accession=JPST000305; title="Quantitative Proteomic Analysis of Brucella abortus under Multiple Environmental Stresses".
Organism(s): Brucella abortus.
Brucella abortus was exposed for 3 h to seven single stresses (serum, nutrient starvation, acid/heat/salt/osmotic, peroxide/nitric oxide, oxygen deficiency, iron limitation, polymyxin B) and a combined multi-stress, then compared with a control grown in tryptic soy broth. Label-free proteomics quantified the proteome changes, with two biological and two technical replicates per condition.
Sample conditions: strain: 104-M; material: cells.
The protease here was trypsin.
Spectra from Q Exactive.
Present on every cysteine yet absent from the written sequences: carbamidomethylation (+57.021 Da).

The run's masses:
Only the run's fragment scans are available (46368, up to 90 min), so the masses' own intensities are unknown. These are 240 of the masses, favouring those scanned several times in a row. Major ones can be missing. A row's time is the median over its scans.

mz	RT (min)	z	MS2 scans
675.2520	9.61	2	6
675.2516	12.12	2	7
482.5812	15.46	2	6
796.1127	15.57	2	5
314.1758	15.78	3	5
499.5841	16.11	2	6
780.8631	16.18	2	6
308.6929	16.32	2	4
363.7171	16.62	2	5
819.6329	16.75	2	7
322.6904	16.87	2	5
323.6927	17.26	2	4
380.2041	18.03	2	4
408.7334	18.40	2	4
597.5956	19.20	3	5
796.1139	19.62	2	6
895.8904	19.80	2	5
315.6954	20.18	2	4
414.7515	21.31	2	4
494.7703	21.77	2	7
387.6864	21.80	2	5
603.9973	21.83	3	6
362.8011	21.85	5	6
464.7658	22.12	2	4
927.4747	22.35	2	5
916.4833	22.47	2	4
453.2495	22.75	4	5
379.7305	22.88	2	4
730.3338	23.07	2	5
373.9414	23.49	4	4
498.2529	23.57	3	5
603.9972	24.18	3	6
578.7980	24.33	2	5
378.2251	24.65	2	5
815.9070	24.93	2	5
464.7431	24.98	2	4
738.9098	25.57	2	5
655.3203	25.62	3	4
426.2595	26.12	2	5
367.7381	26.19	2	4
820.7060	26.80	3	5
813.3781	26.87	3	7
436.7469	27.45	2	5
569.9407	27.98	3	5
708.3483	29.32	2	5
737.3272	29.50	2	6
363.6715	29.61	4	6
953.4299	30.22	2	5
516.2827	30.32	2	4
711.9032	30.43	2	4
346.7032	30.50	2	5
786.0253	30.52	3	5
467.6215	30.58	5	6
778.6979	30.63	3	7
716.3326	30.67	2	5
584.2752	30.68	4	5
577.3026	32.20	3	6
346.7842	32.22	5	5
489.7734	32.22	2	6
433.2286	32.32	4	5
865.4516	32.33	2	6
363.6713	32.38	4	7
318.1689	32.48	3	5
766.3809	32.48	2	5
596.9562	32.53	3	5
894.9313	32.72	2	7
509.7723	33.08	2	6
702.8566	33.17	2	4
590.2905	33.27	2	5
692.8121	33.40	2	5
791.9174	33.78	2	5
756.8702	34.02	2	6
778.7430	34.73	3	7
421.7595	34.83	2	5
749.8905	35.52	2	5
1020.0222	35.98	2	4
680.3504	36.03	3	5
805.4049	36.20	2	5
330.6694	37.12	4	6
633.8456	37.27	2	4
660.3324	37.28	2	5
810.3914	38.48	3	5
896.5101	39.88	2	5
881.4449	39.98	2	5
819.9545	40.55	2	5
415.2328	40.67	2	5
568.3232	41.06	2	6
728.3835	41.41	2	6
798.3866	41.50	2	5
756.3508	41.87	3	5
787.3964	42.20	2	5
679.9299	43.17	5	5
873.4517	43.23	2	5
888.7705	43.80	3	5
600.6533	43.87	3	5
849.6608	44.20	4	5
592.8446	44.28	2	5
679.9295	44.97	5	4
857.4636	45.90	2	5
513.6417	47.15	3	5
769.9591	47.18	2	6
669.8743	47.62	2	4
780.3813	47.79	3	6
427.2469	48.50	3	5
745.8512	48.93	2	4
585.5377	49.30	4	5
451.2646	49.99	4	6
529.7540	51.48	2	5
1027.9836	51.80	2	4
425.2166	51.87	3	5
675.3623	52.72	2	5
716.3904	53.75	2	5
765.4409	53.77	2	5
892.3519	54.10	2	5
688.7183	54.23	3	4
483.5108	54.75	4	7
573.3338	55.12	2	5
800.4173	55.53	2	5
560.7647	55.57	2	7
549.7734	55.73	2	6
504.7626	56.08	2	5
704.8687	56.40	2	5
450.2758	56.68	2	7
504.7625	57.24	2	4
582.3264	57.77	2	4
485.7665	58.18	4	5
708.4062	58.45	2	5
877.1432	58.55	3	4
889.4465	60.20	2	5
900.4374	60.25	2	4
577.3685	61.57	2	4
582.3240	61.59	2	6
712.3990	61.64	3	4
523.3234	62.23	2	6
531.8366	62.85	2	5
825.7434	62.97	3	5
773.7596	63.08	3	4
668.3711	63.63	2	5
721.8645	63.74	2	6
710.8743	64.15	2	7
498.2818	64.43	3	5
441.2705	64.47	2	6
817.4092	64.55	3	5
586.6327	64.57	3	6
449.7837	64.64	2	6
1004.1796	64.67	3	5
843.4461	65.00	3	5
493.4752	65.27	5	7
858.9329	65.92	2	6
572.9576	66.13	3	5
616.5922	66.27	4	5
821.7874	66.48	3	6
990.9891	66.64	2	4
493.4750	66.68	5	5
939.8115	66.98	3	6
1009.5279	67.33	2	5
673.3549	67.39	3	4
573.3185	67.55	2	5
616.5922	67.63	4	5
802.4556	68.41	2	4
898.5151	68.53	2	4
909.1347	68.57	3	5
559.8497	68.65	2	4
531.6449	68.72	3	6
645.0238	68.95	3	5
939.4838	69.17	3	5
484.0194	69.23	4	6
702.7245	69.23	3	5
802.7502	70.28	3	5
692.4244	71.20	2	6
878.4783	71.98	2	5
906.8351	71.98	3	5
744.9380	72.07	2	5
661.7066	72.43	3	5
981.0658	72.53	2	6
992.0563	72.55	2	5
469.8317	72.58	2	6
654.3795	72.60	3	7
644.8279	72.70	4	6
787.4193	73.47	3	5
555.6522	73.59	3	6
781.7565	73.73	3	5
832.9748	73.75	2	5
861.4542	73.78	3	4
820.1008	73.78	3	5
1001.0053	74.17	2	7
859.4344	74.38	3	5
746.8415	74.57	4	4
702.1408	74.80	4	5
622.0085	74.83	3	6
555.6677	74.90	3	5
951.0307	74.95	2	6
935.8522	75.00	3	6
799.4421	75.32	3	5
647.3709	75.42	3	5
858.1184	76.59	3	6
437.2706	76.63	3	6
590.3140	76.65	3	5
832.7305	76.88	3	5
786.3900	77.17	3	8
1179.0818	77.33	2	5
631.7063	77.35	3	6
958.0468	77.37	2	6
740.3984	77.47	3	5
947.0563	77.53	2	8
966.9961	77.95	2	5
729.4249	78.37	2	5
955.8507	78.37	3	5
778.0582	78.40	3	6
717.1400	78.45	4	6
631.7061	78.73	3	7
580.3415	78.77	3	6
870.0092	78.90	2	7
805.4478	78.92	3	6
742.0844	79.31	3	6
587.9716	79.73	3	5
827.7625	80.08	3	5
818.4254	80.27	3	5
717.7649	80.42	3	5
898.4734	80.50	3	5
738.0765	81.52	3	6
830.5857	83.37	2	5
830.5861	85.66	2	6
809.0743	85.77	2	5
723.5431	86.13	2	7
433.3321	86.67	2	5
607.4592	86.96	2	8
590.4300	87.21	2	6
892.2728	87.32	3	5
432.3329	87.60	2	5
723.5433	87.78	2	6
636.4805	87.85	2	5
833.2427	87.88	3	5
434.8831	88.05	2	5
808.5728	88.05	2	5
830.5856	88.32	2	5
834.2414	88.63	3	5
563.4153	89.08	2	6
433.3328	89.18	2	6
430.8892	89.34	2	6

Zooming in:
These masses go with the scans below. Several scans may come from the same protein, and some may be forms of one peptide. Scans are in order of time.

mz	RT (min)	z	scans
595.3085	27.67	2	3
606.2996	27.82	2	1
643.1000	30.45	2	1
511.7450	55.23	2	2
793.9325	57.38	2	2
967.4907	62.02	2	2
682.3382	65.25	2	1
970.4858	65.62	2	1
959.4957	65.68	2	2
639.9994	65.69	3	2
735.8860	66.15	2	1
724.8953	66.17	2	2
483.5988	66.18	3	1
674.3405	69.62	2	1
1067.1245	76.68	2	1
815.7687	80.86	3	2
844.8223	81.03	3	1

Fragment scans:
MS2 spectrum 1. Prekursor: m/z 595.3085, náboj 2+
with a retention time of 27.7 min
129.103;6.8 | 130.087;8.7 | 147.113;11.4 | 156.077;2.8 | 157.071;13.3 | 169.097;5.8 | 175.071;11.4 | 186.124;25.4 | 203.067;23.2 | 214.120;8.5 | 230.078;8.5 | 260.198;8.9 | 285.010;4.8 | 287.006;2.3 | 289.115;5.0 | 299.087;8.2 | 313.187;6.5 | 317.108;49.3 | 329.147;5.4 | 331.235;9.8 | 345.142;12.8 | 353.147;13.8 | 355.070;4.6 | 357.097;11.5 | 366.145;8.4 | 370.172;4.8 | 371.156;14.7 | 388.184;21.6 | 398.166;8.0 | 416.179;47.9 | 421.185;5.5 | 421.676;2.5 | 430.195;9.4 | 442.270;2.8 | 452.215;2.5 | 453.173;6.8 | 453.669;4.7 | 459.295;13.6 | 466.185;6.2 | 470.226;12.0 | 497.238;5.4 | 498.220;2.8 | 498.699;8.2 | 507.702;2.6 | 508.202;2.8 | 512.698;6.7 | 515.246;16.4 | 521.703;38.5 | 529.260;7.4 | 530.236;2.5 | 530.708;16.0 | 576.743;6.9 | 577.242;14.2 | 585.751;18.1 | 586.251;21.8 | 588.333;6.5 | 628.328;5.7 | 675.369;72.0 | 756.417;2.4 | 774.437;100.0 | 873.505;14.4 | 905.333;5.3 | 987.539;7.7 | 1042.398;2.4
Best candidate: SDNVVSEQAIK
Confidence in the match: very high, 99%
Alternatives: none close
Protein: NADH-ubiquinone oxidoreductase 39 kd subunit (BAB2_1002, Q2YJP7)
Labelled peaks:
  129.103 y1-H2O
  130.087 y1-NH3
  147.113 y1
  175.071 a2
  186.124 internal-NV-CO
  203.067 b2
  214.120 internal-NV
  230.078 internal-DN
  260.198 y2
  289.115 a3
  313.187 internal-NVV
  317.108 b3
  329.147 internal-DNV
  331.235 y3
  345.142 internal-SEQ
  388.184 a4
  398.166 b4-H2O
  416.179 b4
  442.270 y4-NH3
  459.295 y4
  497.238 b5-H2O
  498.220 b5-NH3
  515.246 b5
  588.333 y5
  675.369 y6
  774.437 y7
  873.505 y8
  987.539 y9

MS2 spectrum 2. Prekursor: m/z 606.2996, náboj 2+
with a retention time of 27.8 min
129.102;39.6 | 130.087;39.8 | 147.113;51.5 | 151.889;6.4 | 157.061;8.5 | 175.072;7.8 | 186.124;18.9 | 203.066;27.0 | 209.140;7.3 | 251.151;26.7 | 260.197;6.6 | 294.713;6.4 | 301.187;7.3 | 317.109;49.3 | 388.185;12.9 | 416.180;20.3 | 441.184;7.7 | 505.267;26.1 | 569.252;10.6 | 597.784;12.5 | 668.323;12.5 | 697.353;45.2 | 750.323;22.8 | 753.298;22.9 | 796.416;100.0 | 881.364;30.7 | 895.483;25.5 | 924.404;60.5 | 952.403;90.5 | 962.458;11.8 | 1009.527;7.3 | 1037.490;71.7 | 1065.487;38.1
Compared with scan 1, the neutral mass is about 21.98 Da heavier. Shared peaks include that scan's b2, b3, b4, y1 and y2. Shifted by that mass: scan 1's y6 to 697.353, y7 to 796.416, y8 to 895.483, y9 to 1009.527.
Best candidate: SDNVVSEQAIK and a sodium ion in place of a proton (+21.982 Da), position not fixed by the fragments
Confidence in the match: high, 90%
Alternatives: none close
Protein: NADH-ubiquinone oxidoreductase 39 kd subunit (BAB2_1002, Q2YJP7)
Labelled peaks:
  129.102 y1-H2O
  130.087 y1-NH3
  147.113 y1
  175.072 a2
  203.066 b2
  260.197 y2
  317.109 b3
  388.185 a4
  416.180 b4
  505.267 y9++
  597.784 parent-NH3++
  697.353 y6
  753.298 b7
  796.416 y7
  881.364 b8
  895.483 y8
  924.404 a9
  952.403 b9
  1009.527 y9
  1037.490 a10
  1065.487 b10

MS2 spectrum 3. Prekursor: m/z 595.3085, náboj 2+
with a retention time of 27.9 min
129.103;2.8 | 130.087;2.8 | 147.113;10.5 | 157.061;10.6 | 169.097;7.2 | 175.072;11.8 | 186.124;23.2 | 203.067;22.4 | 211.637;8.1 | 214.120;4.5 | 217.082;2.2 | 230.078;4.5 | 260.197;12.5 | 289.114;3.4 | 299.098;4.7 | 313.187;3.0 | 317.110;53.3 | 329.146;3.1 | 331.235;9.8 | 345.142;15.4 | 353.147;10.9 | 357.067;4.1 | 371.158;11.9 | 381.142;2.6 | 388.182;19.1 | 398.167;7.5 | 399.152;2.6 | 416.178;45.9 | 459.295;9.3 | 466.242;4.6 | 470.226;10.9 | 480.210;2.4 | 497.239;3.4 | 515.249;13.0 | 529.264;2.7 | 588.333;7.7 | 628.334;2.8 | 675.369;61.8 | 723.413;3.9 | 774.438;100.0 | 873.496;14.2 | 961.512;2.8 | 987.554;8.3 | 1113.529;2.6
The same precursor as scan 1 and at about the same time. Shared peaks include that scan's y1, y2, y3, y4, y5, y6, y7 and y9.
Best candidate: SDNVVSEQAIK
Confidence in the match: very high, 99%
Alternatives: none close
Protein: NADH-ubiquinone oxidoreductase 39 kd subunit (BAB2_1002, Q2YJP7)
Labelled peaks:
  129.103 y1-H2O
  130.087 y1-NH3
  147.113 y1
  175.072 a2
  186.124 internal-NV-CO
  203.067 b2
  214.120 internal-NV
  217.082 internal-SE
  230.078 internal-DN
  260.197 y2
  289.114 a3
  299.098 b3-H2O
  313.187 internal-NVV
  317.110 b3
  329.146 internal-DNV
  331.235 y3
  345.142 internal-SEQ
  388.182 a4
  398.167 b4-H2O
  399.152 b4-NH3
  416.178 b4
  459.295 y4
  497.239 b5-H2O
  515.249 b5
  588.333 y5
  675.369 y6
  774.438 y7
  987.554 y9

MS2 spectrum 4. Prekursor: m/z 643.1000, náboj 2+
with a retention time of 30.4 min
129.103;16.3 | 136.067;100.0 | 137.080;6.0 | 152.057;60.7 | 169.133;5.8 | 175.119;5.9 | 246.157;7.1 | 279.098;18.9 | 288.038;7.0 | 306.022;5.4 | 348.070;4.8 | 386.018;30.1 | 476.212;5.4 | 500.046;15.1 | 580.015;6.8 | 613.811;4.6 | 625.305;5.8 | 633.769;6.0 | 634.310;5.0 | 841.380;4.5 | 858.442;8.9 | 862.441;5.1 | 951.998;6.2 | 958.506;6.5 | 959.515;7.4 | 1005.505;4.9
Best candidate: unknown

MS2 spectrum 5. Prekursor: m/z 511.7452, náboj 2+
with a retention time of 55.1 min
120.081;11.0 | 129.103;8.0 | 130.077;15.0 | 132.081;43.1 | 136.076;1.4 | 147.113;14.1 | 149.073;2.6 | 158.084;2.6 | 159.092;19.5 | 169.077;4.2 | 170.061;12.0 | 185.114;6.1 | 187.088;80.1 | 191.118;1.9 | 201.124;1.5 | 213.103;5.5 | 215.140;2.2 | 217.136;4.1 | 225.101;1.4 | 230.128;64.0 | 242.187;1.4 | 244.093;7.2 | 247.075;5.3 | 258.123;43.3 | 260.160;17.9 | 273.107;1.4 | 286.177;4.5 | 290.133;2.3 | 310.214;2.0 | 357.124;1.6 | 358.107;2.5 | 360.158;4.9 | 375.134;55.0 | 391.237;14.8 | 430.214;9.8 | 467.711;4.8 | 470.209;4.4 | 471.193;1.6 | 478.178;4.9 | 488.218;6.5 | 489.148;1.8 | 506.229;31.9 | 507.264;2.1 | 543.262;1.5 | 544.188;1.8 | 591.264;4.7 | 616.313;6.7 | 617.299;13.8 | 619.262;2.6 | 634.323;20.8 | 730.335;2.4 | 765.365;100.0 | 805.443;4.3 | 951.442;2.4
Best candidate: AWMQDMLK
Confidence in the match: very high, 99%
Alternatives: none close
Protein: NADH-ubiquinone oxidoreductase 39 kd subunit (BAB2_1002, Q2YJP7)
Labelled peaks:
  129.103 y1-H2O
  147.113 y1
  159.092 Imm-W
  230.128 a2
  242.187 y2-H2O
  244.093 internal-QD
  247.075 internal-DM
  258.123 b2
  360.158 internal-DML
  375.134 internal-MQD
  391.237 y3
  467.711 y7-NH3++
  488.218 internal-QDML
  616.313 y5-H2O
  617.299 y5-NH3
  634.323 y5
  765.365 y6
  951.442 y7

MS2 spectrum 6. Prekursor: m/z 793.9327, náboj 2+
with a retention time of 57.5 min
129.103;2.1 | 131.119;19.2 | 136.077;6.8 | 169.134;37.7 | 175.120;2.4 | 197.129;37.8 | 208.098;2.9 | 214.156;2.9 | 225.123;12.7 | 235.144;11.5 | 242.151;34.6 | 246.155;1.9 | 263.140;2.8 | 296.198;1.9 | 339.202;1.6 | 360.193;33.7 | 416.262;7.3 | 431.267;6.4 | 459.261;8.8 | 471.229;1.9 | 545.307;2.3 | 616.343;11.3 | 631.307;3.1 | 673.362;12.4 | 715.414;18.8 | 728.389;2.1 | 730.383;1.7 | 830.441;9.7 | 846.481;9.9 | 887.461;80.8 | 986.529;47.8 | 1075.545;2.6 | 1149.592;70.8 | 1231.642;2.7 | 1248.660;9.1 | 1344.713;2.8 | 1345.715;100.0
Best candidate: LQPVYVGDVAEAVAR
Confidence in the match: very high, 99%
Alternatives: none close
Protein: NADH-ubiquinone oxidoreductase 39 kd subunit (BAB2_1002, Q2YJP7)
Labelled peaks:
  136.077 Imm-Y
  169.134 internal-PV-CO
  175.120 y1
  197.129 internal-PV
  214.156 a2
  225.123 b2-NH3
  235.144 internal-VY-CO
  242.151 b2
  246.155 y2
  263.140 internal-VY
  339.202 b3
  360.193 internal-PVY
  416.262 y4
  459.261 internal-PVYV
  545.307 y5
  616.343 y6
  631.307 internal-PVYVGD
  673.362 y13++
  715.414 y7
  728.389 y14-H2O++
  830.441 y8
  887.461 y9
  986.529 y10
  1149.592 y11
  1231.642 y12-NH3
  1248.660 y12
  1345.715 y13

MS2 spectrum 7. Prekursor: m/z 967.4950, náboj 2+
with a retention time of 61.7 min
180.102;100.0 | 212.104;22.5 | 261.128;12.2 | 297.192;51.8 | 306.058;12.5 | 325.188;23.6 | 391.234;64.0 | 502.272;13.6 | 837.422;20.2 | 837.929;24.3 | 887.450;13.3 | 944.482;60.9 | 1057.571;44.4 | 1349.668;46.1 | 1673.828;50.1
Best candidate: LM(+15.99)PGGIYELGGPDVQPFK
Confidence in the match: high, 90%
Alternatives: none close
Protein: NADH-ubiquinone oxidoreductase 39 kd subunit (BAB2_1002, Q2YJP7)
Labelled peaks:
  212.104 internal-PGG
  261.128 b2
  325.188 internal-VQP
  391.234 y3
  502.272 y4-NH3
  837.422 y16++
  837.929 y16++ iso1
  887.450 y8
  944.482 y9
  1057.571 y10
  1349.668 y12
  1673.828 y16

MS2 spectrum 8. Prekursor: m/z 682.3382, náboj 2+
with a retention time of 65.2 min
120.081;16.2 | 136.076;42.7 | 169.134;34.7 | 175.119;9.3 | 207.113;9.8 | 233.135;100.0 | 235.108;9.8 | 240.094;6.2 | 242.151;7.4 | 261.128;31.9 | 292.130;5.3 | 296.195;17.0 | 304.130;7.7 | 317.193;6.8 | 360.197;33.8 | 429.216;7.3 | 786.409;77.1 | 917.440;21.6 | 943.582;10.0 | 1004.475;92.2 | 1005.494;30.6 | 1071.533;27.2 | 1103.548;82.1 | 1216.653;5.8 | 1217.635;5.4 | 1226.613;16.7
Best candidate: M(+15.99)IVSMPWWAAR
Confidence in the match: very high, 99%
Alternatives: none close
Protein: NADH-ubiquinone oxidoreductase 39 kd subunit (BAB2_1002, Q2YJP7)
Labelled peaks:
  175.119 y1
  233.135 a2
  261.128 b2
  296.195 b3-CH4SO
  317.193 y3
  360.197 b3
  429.216 b4-H2O
  786.409 y6
  917.440 y7
  1004.475 y8
  1103.548 y9
  1216.653 y10

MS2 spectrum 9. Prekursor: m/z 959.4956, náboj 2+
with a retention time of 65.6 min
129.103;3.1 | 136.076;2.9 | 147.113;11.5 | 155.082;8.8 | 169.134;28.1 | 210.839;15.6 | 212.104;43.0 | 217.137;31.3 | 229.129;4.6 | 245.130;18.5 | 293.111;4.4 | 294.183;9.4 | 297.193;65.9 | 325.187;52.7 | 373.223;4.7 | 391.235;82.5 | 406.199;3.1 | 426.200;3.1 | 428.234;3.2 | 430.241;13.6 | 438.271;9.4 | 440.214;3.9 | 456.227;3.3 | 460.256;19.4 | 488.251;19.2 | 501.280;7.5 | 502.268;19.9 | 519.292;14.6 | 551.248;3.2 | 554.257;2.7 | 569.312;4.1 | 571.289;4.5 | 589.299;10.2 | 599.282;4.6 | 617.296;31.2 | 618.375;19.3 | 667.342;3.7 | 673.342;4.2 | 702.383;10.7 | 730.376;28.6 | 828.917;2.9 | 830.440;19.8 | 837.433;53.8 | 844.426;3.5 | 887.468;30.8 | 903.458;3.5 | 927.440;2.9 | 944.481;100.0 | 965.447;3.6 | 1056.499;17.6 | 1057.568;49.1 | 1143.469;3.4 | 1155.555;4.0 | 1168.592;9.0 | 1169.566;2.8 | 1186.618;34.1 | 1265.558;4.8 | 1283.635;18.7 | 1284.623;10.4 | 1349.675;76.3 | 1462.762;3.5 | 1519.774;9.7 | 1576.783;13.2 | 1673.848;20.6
Relative to scan 7, this peptide measures about 16.00 Da lighter. Recurring here: that scan's y3, y8, y9, y10, y12, y16 and y16++. Shifted by that mass: scan 7's b2 to 245.130.
Best candidate: LMPGGIYELGGPDVQPFK
Confidence in the match: very high, 99%
Alternatives: none close
Protein: NADH-ubiquinone oxidoreductase 39 kd subunit (BAB2_1002, Q2YJP7)
Labelled peaks:
  129.103 y1-H2O
  136.076 Imm-Y
  147.113 y1
  155.082 internal-PG
  212.104 internal-PGG
  217.137 a2
  245.130 b2
  293.111 internal-YE
  294.183 y2
  325.187 internal-VQP
  373.223 y3-H2O
  391.235 y3
  406.199 internal-IYE
  428.234 a5
  440.214 internal-PDVQ
  456.227 b5
  488.251 internal-PGGIY
  501.280 y4-H2O
  502.268 y4-NH3
  519.292 y4
  569.312 b6
  617.296 internal-PGGIYE
  828.917 y16-NH3++
  830.440 y7
  837.433 y16++
  887.468 y8
  944.481 y9
  1057.568 y10
  1168.592 y11-H2O
  1169.566 y11-NH3
  1186.618 y11
  1349.675 y12
  1462.762 y13
  1519.774 y14
  1576.783 y15
  1673.848 y16

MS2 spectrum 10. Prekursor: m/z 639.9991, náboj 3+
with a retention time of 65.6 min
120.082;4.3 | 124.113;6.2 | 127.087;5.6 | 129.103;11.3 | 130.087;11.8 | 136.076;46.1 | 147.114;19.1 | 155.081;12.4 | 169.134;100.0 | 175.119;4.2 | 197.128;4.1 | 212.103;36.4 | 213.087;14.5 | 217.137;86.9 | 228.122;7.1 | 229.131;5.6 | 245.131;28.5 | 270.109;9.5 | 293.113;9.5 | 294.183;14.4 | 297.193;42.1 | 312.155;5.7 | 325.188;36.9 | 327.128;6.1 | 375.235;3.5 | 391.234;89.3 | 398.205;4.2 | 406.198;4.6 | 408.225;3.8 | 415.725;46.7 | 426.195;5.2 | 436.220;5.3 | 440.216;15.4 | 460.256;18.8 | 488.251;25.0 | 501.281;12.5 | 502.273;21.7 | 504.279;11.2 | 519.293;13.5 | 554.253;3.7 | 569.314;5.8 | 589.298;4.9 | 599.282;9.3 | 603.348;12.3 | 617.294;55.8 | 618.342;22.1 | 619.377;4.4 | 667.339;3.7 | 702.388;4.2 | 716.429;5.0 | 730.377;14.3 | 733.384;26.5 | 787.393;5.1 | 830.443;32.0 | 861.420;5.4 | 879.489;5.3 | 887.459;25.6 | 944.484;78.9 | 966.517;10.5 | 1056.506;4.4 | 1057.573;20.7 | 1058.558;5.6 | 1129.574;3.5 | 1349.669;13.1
Same neutral mass as scan 9, at another charge and at about the same time. Recurring here: that scan's y2, y3, y4, y7, y8, y9, y10 and y12.
Best candidate: LMPGGIYELGGPDVQPFK
Confidence in the match: very high, 99%
Alternatives: none close
Protein: NADH-ubiquinone oxidoreductase 39 kd subunit (BAB2_1002, Q2YJP7)
Labelled peaks:
  120.082 Imm-F
  127.087 internal-PG-CO
  129.103 y1-H2O
  130.087 y1-NH3
  136.076 Imm-Y
  147.114 y1
  155.081 internal-PG
  212.103 internal-PGG
  213.087 internal-PD
  217.137 a2
  245.131 b2
  270.109 internal-GPD
  293.113 internal-YE
  294.183 y2
  312.155 internal-PDV
  325.188 internal-VQP
  327.128 internal-GGPD
  391.234 y3
  406.198 internal-IYE
  415.725 y7++
  440.216 internal-PDVQ
  488.251 internal-PGGIY
  501.281 y4-H2O
  502.273 y4-NH3
  519.293 y4
  569.314 b6
  617.294 internal-PGGIYE
  733.384 y6
  830.443 y7
  861.420 b8
  887.459 y8
  944.484 y9
  1057.573 y10
  1349.669 y12
Likely also present: MITGDADSYSYLVESIR, charge 3, m/z 640.64; its peaks: y1 175.119, y3 375.235, y4 504.279, y5 603.348, y6 716.429, y7 879.489

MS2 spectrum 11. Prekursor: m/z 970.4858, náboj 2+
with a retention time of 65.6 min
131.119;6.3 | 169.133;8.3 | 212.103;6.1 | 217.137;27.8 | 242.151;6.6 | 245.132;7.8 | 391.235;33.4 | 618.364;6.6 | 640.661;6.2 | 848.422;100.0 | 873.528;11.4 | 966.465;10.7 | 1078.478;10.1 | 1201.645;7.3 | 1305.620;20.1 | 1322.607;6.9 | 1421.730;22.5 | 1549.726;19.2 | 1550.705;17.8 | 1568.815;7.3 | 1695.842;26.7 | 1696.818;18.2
Best candidate: LMPGGIYELGGPDVQPFK, carrying a sodium ion in place of a proton (+21.982 Da) at an undetermined site
Confidence in the match: low, 40%
Alternatives: none close
Protein: NADH-ubiquinone oxidoreductase 39 kd subunit (BAB2_1002, Q2YJP7), if the peptide is right
Labelled peaks:
  212.103 internal-PGG
  217.137 a2
  245.132 b2
  391.235 y3
  618.364 y5
  848.422 y16++
  966.465 y9
  1322.607 b13
  1549.726 b15
  1695.842 y16

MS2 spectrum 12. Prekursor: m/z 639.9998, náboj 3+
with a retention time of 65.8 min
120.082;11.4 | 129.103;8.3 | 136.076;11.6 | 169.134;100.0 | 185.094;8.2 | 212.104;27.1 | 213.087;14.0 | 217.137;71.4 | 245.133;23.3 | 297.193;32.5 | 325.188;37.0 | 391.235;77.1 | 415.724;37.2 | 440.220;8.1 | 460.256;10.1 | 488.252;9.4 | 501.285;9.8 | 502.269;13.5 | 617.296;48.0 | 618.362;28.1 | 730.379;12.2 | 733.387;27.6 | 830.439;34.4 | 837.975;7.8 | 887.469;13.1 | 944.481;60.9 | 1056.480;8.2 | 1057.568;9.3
Same neutral mass as scan 9, at another charge and at about the same time. Recurring here: scan 9's b2, y3, y7, y8, y9 and y10.
Best candidate: LMPGGIYELGGPDVQPFK
Confidence in the match: high, 90%
Alternatives: none close
Protein: NADH-ubiquinone oxidoreductase 39 kd subunit (BAB2_1002, Q2YJP7)
Labelled peaks:
  120.082 Imm-F
  129.103 y1-H2O
  136.076 Imm-Y
  185.094 internal-PD-CO
  212.104 internal-PGG
  213.087 internal-PD
  217.137 a2
  245.133 b2
  325.188 internal-VQP
  391.235 y3
  415.724 y7++
  488.252 internal-PGGIY
  501.285 y4-H2O
  502.269 y4-NH3
  617.296 internal-PGGIYE
  618.362 y5
  733.387 y6
  830.439 y7
  887.469 y8
  944.481 y9
  1057.568 y10

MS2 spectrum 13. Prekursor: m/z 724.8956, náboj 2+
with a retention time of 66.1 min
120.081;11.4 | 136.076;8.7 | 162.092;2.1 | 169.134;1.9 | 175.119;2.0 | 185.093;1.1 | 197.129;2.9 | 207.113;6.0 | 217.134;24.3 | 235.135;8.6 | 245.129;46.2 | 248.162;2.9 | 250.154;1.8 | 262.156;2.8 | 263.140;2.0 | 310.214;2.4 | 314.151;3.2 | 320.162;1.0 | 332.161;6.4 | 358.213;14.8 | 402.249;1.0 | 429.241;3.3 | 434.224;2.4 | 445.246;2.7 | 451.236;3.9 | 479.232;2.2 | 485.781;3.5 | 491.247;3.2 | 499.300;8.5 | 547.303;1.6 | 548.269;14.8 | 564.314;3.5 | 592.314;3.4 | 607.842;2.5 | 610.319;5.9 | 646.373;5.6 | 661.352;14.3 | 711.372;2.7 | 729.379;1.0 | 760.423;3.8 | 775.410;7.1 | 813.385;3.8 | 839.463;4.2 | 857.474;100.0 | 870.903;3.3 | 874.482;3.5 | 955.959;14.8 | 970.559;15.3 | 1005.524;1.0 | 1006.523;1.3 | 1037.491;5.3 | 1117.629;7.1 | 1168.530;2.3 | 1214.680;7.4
Best candidate: FSPFLPVIGGGETK
Confidence in the match: very high, 99%
Alternatives: none close
Protein: NADH-ubiquinone oxidoreductase 39 kd subunit (BAB2_1002, Q2YJP7)
Labelled peaks:
  120.081 Imm-F
  169.134 internal-PV-CO
  185.093 internal-SP
  197.129 internal-PV
  207.113 a2
  217.134 internal-PF-CO
  245.129 internal-PF
  248.162 y2
  310.214 internal-LPV
  314.151 b3-H2O
  332.161 b3
  358.213 internal-PFL
  429.241 y9++
  434.224 y4
  445.246 internal-SPFL
  451.236 a4
  479.232 b4
  485.781 y10++
  491.247 y5
  548.269 y6
  592.314 b5
  607.842 y12++
  661.352 y7
  760.423 y8
  839.463 y9-H2O
  857.474 y9
  970.559 y10
  1117.629 y11
  1214.680 y12

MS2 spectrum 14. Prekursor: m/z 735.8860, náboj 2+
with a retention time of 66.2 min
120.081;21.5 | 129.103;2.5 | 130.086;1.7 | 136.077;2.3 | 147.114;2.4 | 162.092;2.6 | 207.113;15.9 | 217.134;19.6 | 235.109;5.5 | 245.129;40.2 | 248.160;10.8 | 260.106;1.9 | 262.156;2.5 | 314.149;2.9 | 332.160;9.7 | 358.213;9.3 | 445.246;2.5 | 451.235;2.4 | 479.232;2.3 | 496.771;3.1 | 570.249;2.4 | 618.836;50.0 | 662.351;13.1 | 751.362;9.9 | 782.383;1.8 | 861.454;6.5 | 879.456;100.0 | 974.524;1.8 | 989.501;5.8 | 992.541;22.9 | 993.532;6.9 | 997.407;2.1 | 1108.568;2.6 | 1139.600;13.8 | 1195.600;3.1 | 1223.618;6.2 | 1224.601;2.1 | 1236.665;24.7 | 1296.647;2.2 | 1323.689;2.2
Compared with scan 13, the neutral mass is about 21.98 Da heavier. Recurring here: scan 13's b3, b4 and y2. Shifted by that mass, divided by the ion's charge: scan 13's y6 to 570.249, y9 to 879.456, y10 to 992.541, y10++ to 496.771, y11 to 1139.600.
Best candidate: FSPFLPVIGGGETK and a sodium ion in place of a proton (+21.982 Da), position not fixed by the fragments
Confidence in the match: high, 90%
Alternatives: none close
Protein: NADH-ubiquinone oxidoreductase 39 kd subunit (BAB2_1002, Q2YJP7)
Labelled peaks:
  120.081 Imm-F
  129.103 y1-H2O
  130.086 y1-NH3
  147.114 y1
  207.113 a2
  217.134 internal-PF-CO
  235.109 b2
  245.129 internal-PF
  248.160 y2
  314.149 b3-H2O
  332.160 b3
  358.213 internal-PFL
  445.246 internal-SPFL
  451.235 a4
  479.232 b4
  496.771 y10++
  570.249 y6
  618.836 y12++
  662.351 y13++
  861.454 y9-H2O
  879.456 y9
  974.524 y10-H2O
  992.541 y10
  1139.600 y11
  1223.618 b12
  1236.665 y12
  1323.689 y13

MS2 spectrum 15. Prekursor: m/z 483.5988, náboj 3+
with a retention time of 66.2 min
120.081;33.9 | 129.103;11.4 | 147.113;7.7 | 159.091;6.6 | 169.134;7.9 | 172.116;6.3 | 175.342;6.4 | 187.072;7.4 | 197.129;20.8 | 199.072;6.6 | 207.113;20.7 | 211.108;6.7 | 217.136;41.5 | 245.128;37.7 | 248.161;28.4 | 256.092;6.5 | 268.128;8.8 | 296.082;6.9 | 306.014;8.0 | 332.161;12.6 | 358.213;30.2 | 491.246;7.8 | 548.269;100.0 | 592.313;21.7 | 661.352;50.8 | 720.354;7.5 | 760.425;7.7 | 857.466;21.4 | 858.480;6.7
The same neutral mass as scan 13, at another charge and at about the same time. The peaks in common include that scan's b3, b5, y2, y5, y6, y7, y8 and y9.
Best candidate: FSPFLPVIGGGETK
Confidence in the match: very high, 98%
Alternatives: none close
Protein: NADH-ubiquinone oxidoreductase 39 kd subunit (BAB2_1002, Q2YJP7)
Labelled peaks:
  120.081 Imm-F
  129.103 y1-H2O
  147.113 y1
  169.134 internal-PV-CO
  187.072 internal-GE
  197.129 internal-PV
  207.113 a2
  245.128 internal-PF
  248.161 y2
  332.161 b3
  358.213 internal-PFL
  491.246 y5
  548.269 y6
  592.313 b5
  661.352 y7
  760.425 y8
  857.466 y9

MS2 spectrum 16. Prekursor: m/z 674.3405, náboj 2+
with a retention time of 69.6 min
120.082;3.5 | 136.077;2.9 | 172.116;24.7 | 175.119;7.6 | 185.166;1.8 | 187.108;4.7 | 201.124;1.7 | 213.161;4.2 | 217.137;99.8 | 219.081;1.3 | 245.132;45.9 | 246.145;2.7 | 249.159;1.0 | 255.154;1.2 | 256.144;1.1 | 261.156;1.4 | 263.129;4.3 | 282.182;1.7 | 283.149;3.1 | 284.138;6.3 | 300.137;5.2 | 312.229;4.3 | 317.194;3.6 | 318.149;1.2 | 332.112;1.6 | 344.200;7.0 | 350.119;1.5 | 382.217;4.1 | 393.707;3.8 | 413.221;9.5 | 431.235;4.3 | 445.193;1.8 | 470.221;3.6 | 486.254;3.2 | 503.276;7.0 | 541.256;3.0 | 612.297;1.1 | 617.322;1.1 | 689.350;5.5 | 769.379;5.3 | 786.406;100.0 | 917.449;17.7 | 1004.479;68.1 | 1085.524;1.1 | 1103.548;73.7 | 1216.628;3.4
Relative to scan 8, the neutral mass is about 16.00 Da lighter. Shared peaks include scan 8's y1, y3, y6, y7, y8, y9 and y10. Shifted by that mass: that scan's b2 to 245.132, b3 to 344.200.
Best candidate: MIVSMPWWAAR
Confidence in the match: very high, 99%
Alternatives: none close
Protein: NADH-ubiquinone oxidoreductase 39 kd subunit (BAB2_1002, Q2YJP7)
Labelled peaks:
  175.119 y1
  185.166 internal-IV-CO
  187.108 internal-VS
  213.161 internal-IV
  217.137 a2
  219.081 internal-SM
  245.132 b2
  256.144 internal-PW-CO
  284.138 internal-PW
  300.137 internal-VSM-H2O
  317.194 y3
  318.149 internal-VSM
  344.200 b3
  393.707 y6++
  413.221 b4-H2O
  431.235 b4
  470.221 internal-PWW
  503.276 y4
  541.256 internal-PWWA
  612.297 internal-PWWAA
  689.350 y5
  769.379 y6-NH3
  786.406 y6
  917.449 y7
  1004.479 y8
  1103.548 y9
  1216.628 y10

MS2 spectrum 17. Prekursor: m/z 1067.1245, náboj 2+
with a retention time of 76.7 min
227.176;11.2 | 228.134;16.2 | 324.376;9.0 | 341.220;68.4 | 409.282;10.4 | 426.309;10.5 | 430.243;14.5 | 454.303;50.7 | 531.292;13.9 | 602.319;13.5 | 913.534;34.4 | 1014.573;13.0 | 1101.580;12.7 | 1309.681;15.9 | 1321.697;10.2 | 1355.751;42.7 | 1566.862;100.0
Best candidate: ILNLLPNPMLTPDQVTLLK
Confidence in the match: high, 90%
Alternatives: none close
Protein: NADH-ubiquinone oxidoreductase 39 kd subunit (BAB2_1002, Q2YJP7)
Labelled peaks:
  227.176 b2
  228.134 internal-LN
  341.220 b3
  426.309 a4
  454.303 b4
  913.534 y8
  1014.573 y9
  1355.751 y12
  1566.862 y14

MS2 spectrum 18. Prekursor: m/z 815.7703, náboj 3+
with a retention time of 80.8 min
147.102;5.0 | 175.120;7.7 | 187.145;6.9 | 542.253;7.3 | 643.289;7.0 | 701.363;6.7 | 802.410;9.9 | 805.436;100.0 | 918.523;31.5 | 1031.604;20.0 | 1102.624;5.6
Best candidate: TLQGMGITPETVDAILPAYLWR
Confidence in the match: high, 90%
Alternatives: none close
Protein: NADH-ubiquinone oxidoreductase 39 kd subunit (BAB2_1002, Q2YJP7)
Labelled peaks:
  175.120 y1
  187.145 a2
  701.363 b7
  802.410 b8
  805.436 y6
  918.523 y7
  1031.604 y8
  1102.624 y9

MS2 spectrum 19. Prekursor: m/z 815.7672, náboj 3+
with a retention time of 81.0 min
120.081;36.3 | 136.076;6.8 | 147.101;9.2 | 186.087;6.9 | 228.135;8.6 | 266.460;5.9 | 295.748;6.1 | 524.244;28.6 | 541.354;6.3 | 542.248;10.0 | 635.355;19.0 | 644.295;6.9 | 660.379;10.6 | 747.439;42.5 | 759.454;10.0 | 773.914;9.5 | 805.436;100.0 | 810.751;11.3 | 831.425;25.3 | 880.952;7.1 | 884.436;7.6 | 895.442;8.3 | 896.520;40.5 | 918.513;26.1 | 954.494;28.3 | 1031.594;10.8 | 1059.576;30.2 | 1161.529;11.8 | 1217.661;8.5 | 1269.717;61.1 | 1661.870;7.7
Same precursor as scan 18 and at about the same time. Recurring here: that scan's y6, y7 and y8.
Best candidate: TLQGMGITPETVDAILPAYLWR
Confidence in the match: low, 60%
Alternatives: none close
Protein: NADH-ubiquinone oxidoreductase 39 kd subunit (BAB2_1002, Q2YJP7), if the peptide is right
Labelled peaks:
  136.076 Imm-Y
  773.914 y13++
  805.436 y6
  918.513 y7
  1031.594 y8
  1217.661 y10

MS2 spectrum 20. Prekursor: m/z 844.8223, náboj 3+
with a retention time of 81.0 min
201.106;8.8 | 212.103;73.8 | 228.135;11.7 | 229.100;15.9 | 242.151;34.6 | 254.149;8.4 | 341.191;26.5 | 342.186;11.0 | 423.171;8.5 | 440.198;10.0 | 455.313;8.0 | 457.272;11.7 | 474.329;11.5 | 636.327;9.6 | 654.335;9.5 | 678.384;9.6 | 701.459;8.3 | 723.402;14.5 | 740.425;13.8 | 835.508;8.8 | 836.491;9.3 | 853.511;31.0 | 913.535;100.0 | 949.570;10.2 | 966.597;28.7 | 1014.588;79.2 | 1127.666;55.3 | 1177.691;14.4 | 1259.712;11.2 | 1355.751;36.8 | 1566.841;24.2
Compared with scan 17, this peptide measures about 399.21 Da heavier. Recurring here: that scan's y8, y9, y12 and y14. Shifted by that mass: that scan's b3 to 740.425 (b7 here), b4 to 853.511 (b8 here).
Best candidate: LQASILNLLPNPMLTPDQVTLLK
Confidence in the match: high, 90%
Alternatives: none close
Protein: NADH-ubiquinone oxidoreductase 39 kd subunit (BAB2_1002, Q2YJP7)
Labelled peaks:
  201.106 internal-PM-CO
  212.103 internal-PN
  228.135 internal-LN
  229.100 internal-PM
  242.151 b2
  342.186 internal-PML
  440.198 internal-PNPM
  457.272 y8++
  474.329 y4
  678.384 y12++
  701.459 y6
  723.402 b7-NH3
  740.425 b7
  835.508 b8-H2O
  836.491 b8-NH3
  853.511 b8
  913.535 y8
  949.570 b9-NH3
  966.597 b9
  1014.588 y9
  1127.666 y10
  1177.691 b11
  1355.751 y12
  1566.841 y14

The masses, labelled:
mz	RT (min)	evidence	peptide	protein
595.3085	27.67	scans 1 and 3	SDNVVSEQAIK	NADH-ubiquinone oxidoreductase 39 kd subunit (Q2YJP7)
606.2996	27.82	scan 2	SDNVVSEQAIK and a sodium ion in place of a proton (+21.982 Da), position not fixed by the fragments	NADH-ubiquinone oxidoreductase 39 kd subunit (Q2YJP7)
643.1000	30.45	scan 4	unknown	-
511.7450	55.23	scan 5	AWMQDMLK	NADH-ubiquinone oxidoreductase 39 kd subunit (Q2YJP7)
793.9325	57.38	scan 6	LQPVYVGDVAEAVAR	NADH-ubiquinone oxidoreductase 39 kd subunit (Q2YJP7)
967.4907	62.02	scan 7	LM(+15.99)PGGIYELGGPDVQPFK	NADH-ubiquinone oxidoreductase 39 kd subunit (Q2YJP7)
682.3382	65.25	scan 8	M(+15.99)IVSMPWWAAR	NADH-ubiquinone oxidoreductase 39 kd subunit (Q2YJP7)
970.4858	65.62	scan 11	LMPGGIYELGGPDVQPFK + a sodium ion in place of a proton (+21.982 Da) (site open) (only a guess)	NADH-ubiquinone oxidoreductase 39 kd subunit (Q2YJP7), if the peptide is right
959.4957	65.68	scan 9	LMPGGIYELGGPDVQPFK	NADH-ubiquinone oxidoreductase 39 kd subunit (Q2YJP7)
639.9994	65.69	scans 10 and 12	LMPGGIYELGGPDVQPFK	NADH-ubiquinone oxidoreductase 39 kd subunit (Q2YJP7)
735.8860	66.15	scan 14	FSPFLPVIGGGETK + a sodium ion in place of a proton (+21.982 Da) (site open)	NADH-ubiquinone oxidoreductase 39 kd subunit (Q2YJP7)
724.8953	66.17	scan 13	FSPFLPVIGGGETK	NADH-ubiquinone oxidoreductase 39 kd subunit (Q2YJP7)
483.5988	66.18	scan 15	FSPFLPVIGGGETK	NADH-ubiquinone oxidoreductase 39 kd subunit (Q2YJP7)
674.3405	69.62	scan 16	MIVSMPWWAAR	NADH-ubiquinone oxidoreductase 39 kd subunit (Q2YJP7)
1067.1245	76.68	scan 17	ILNLLPNPMLTPDQVTLLK	NADH-ubiquinone oxidoreductase 39 kd subunit (Q2YJP7)
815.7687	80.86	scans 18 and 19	TLQGMGITPETVDAILPAYLWR	NADH-ubiquinone oxidoreductase 39 kd subunit (Q2YJP7)
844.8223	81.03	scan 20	LQASILNLLPNPMLTPDQVTLLK	NADH-ubiquinone oxidoreductase 39 kd subunit (Q2YJP7)

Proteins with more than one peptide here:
- Scans 1, 2, 3, 5, 6, 7, 8, 9, 10, 12, 13, 14, 15, 16, 17, 18 and 20: 9 peptides of NADH-ubiquinone oxidoreductase 39 kd subunit (BAB2_1002, Q2YJP7). These scans cover residues 180-208, 214-239, 246-290 and 294-315 of its 328 residues. Scans 11 and 19 may belong here too.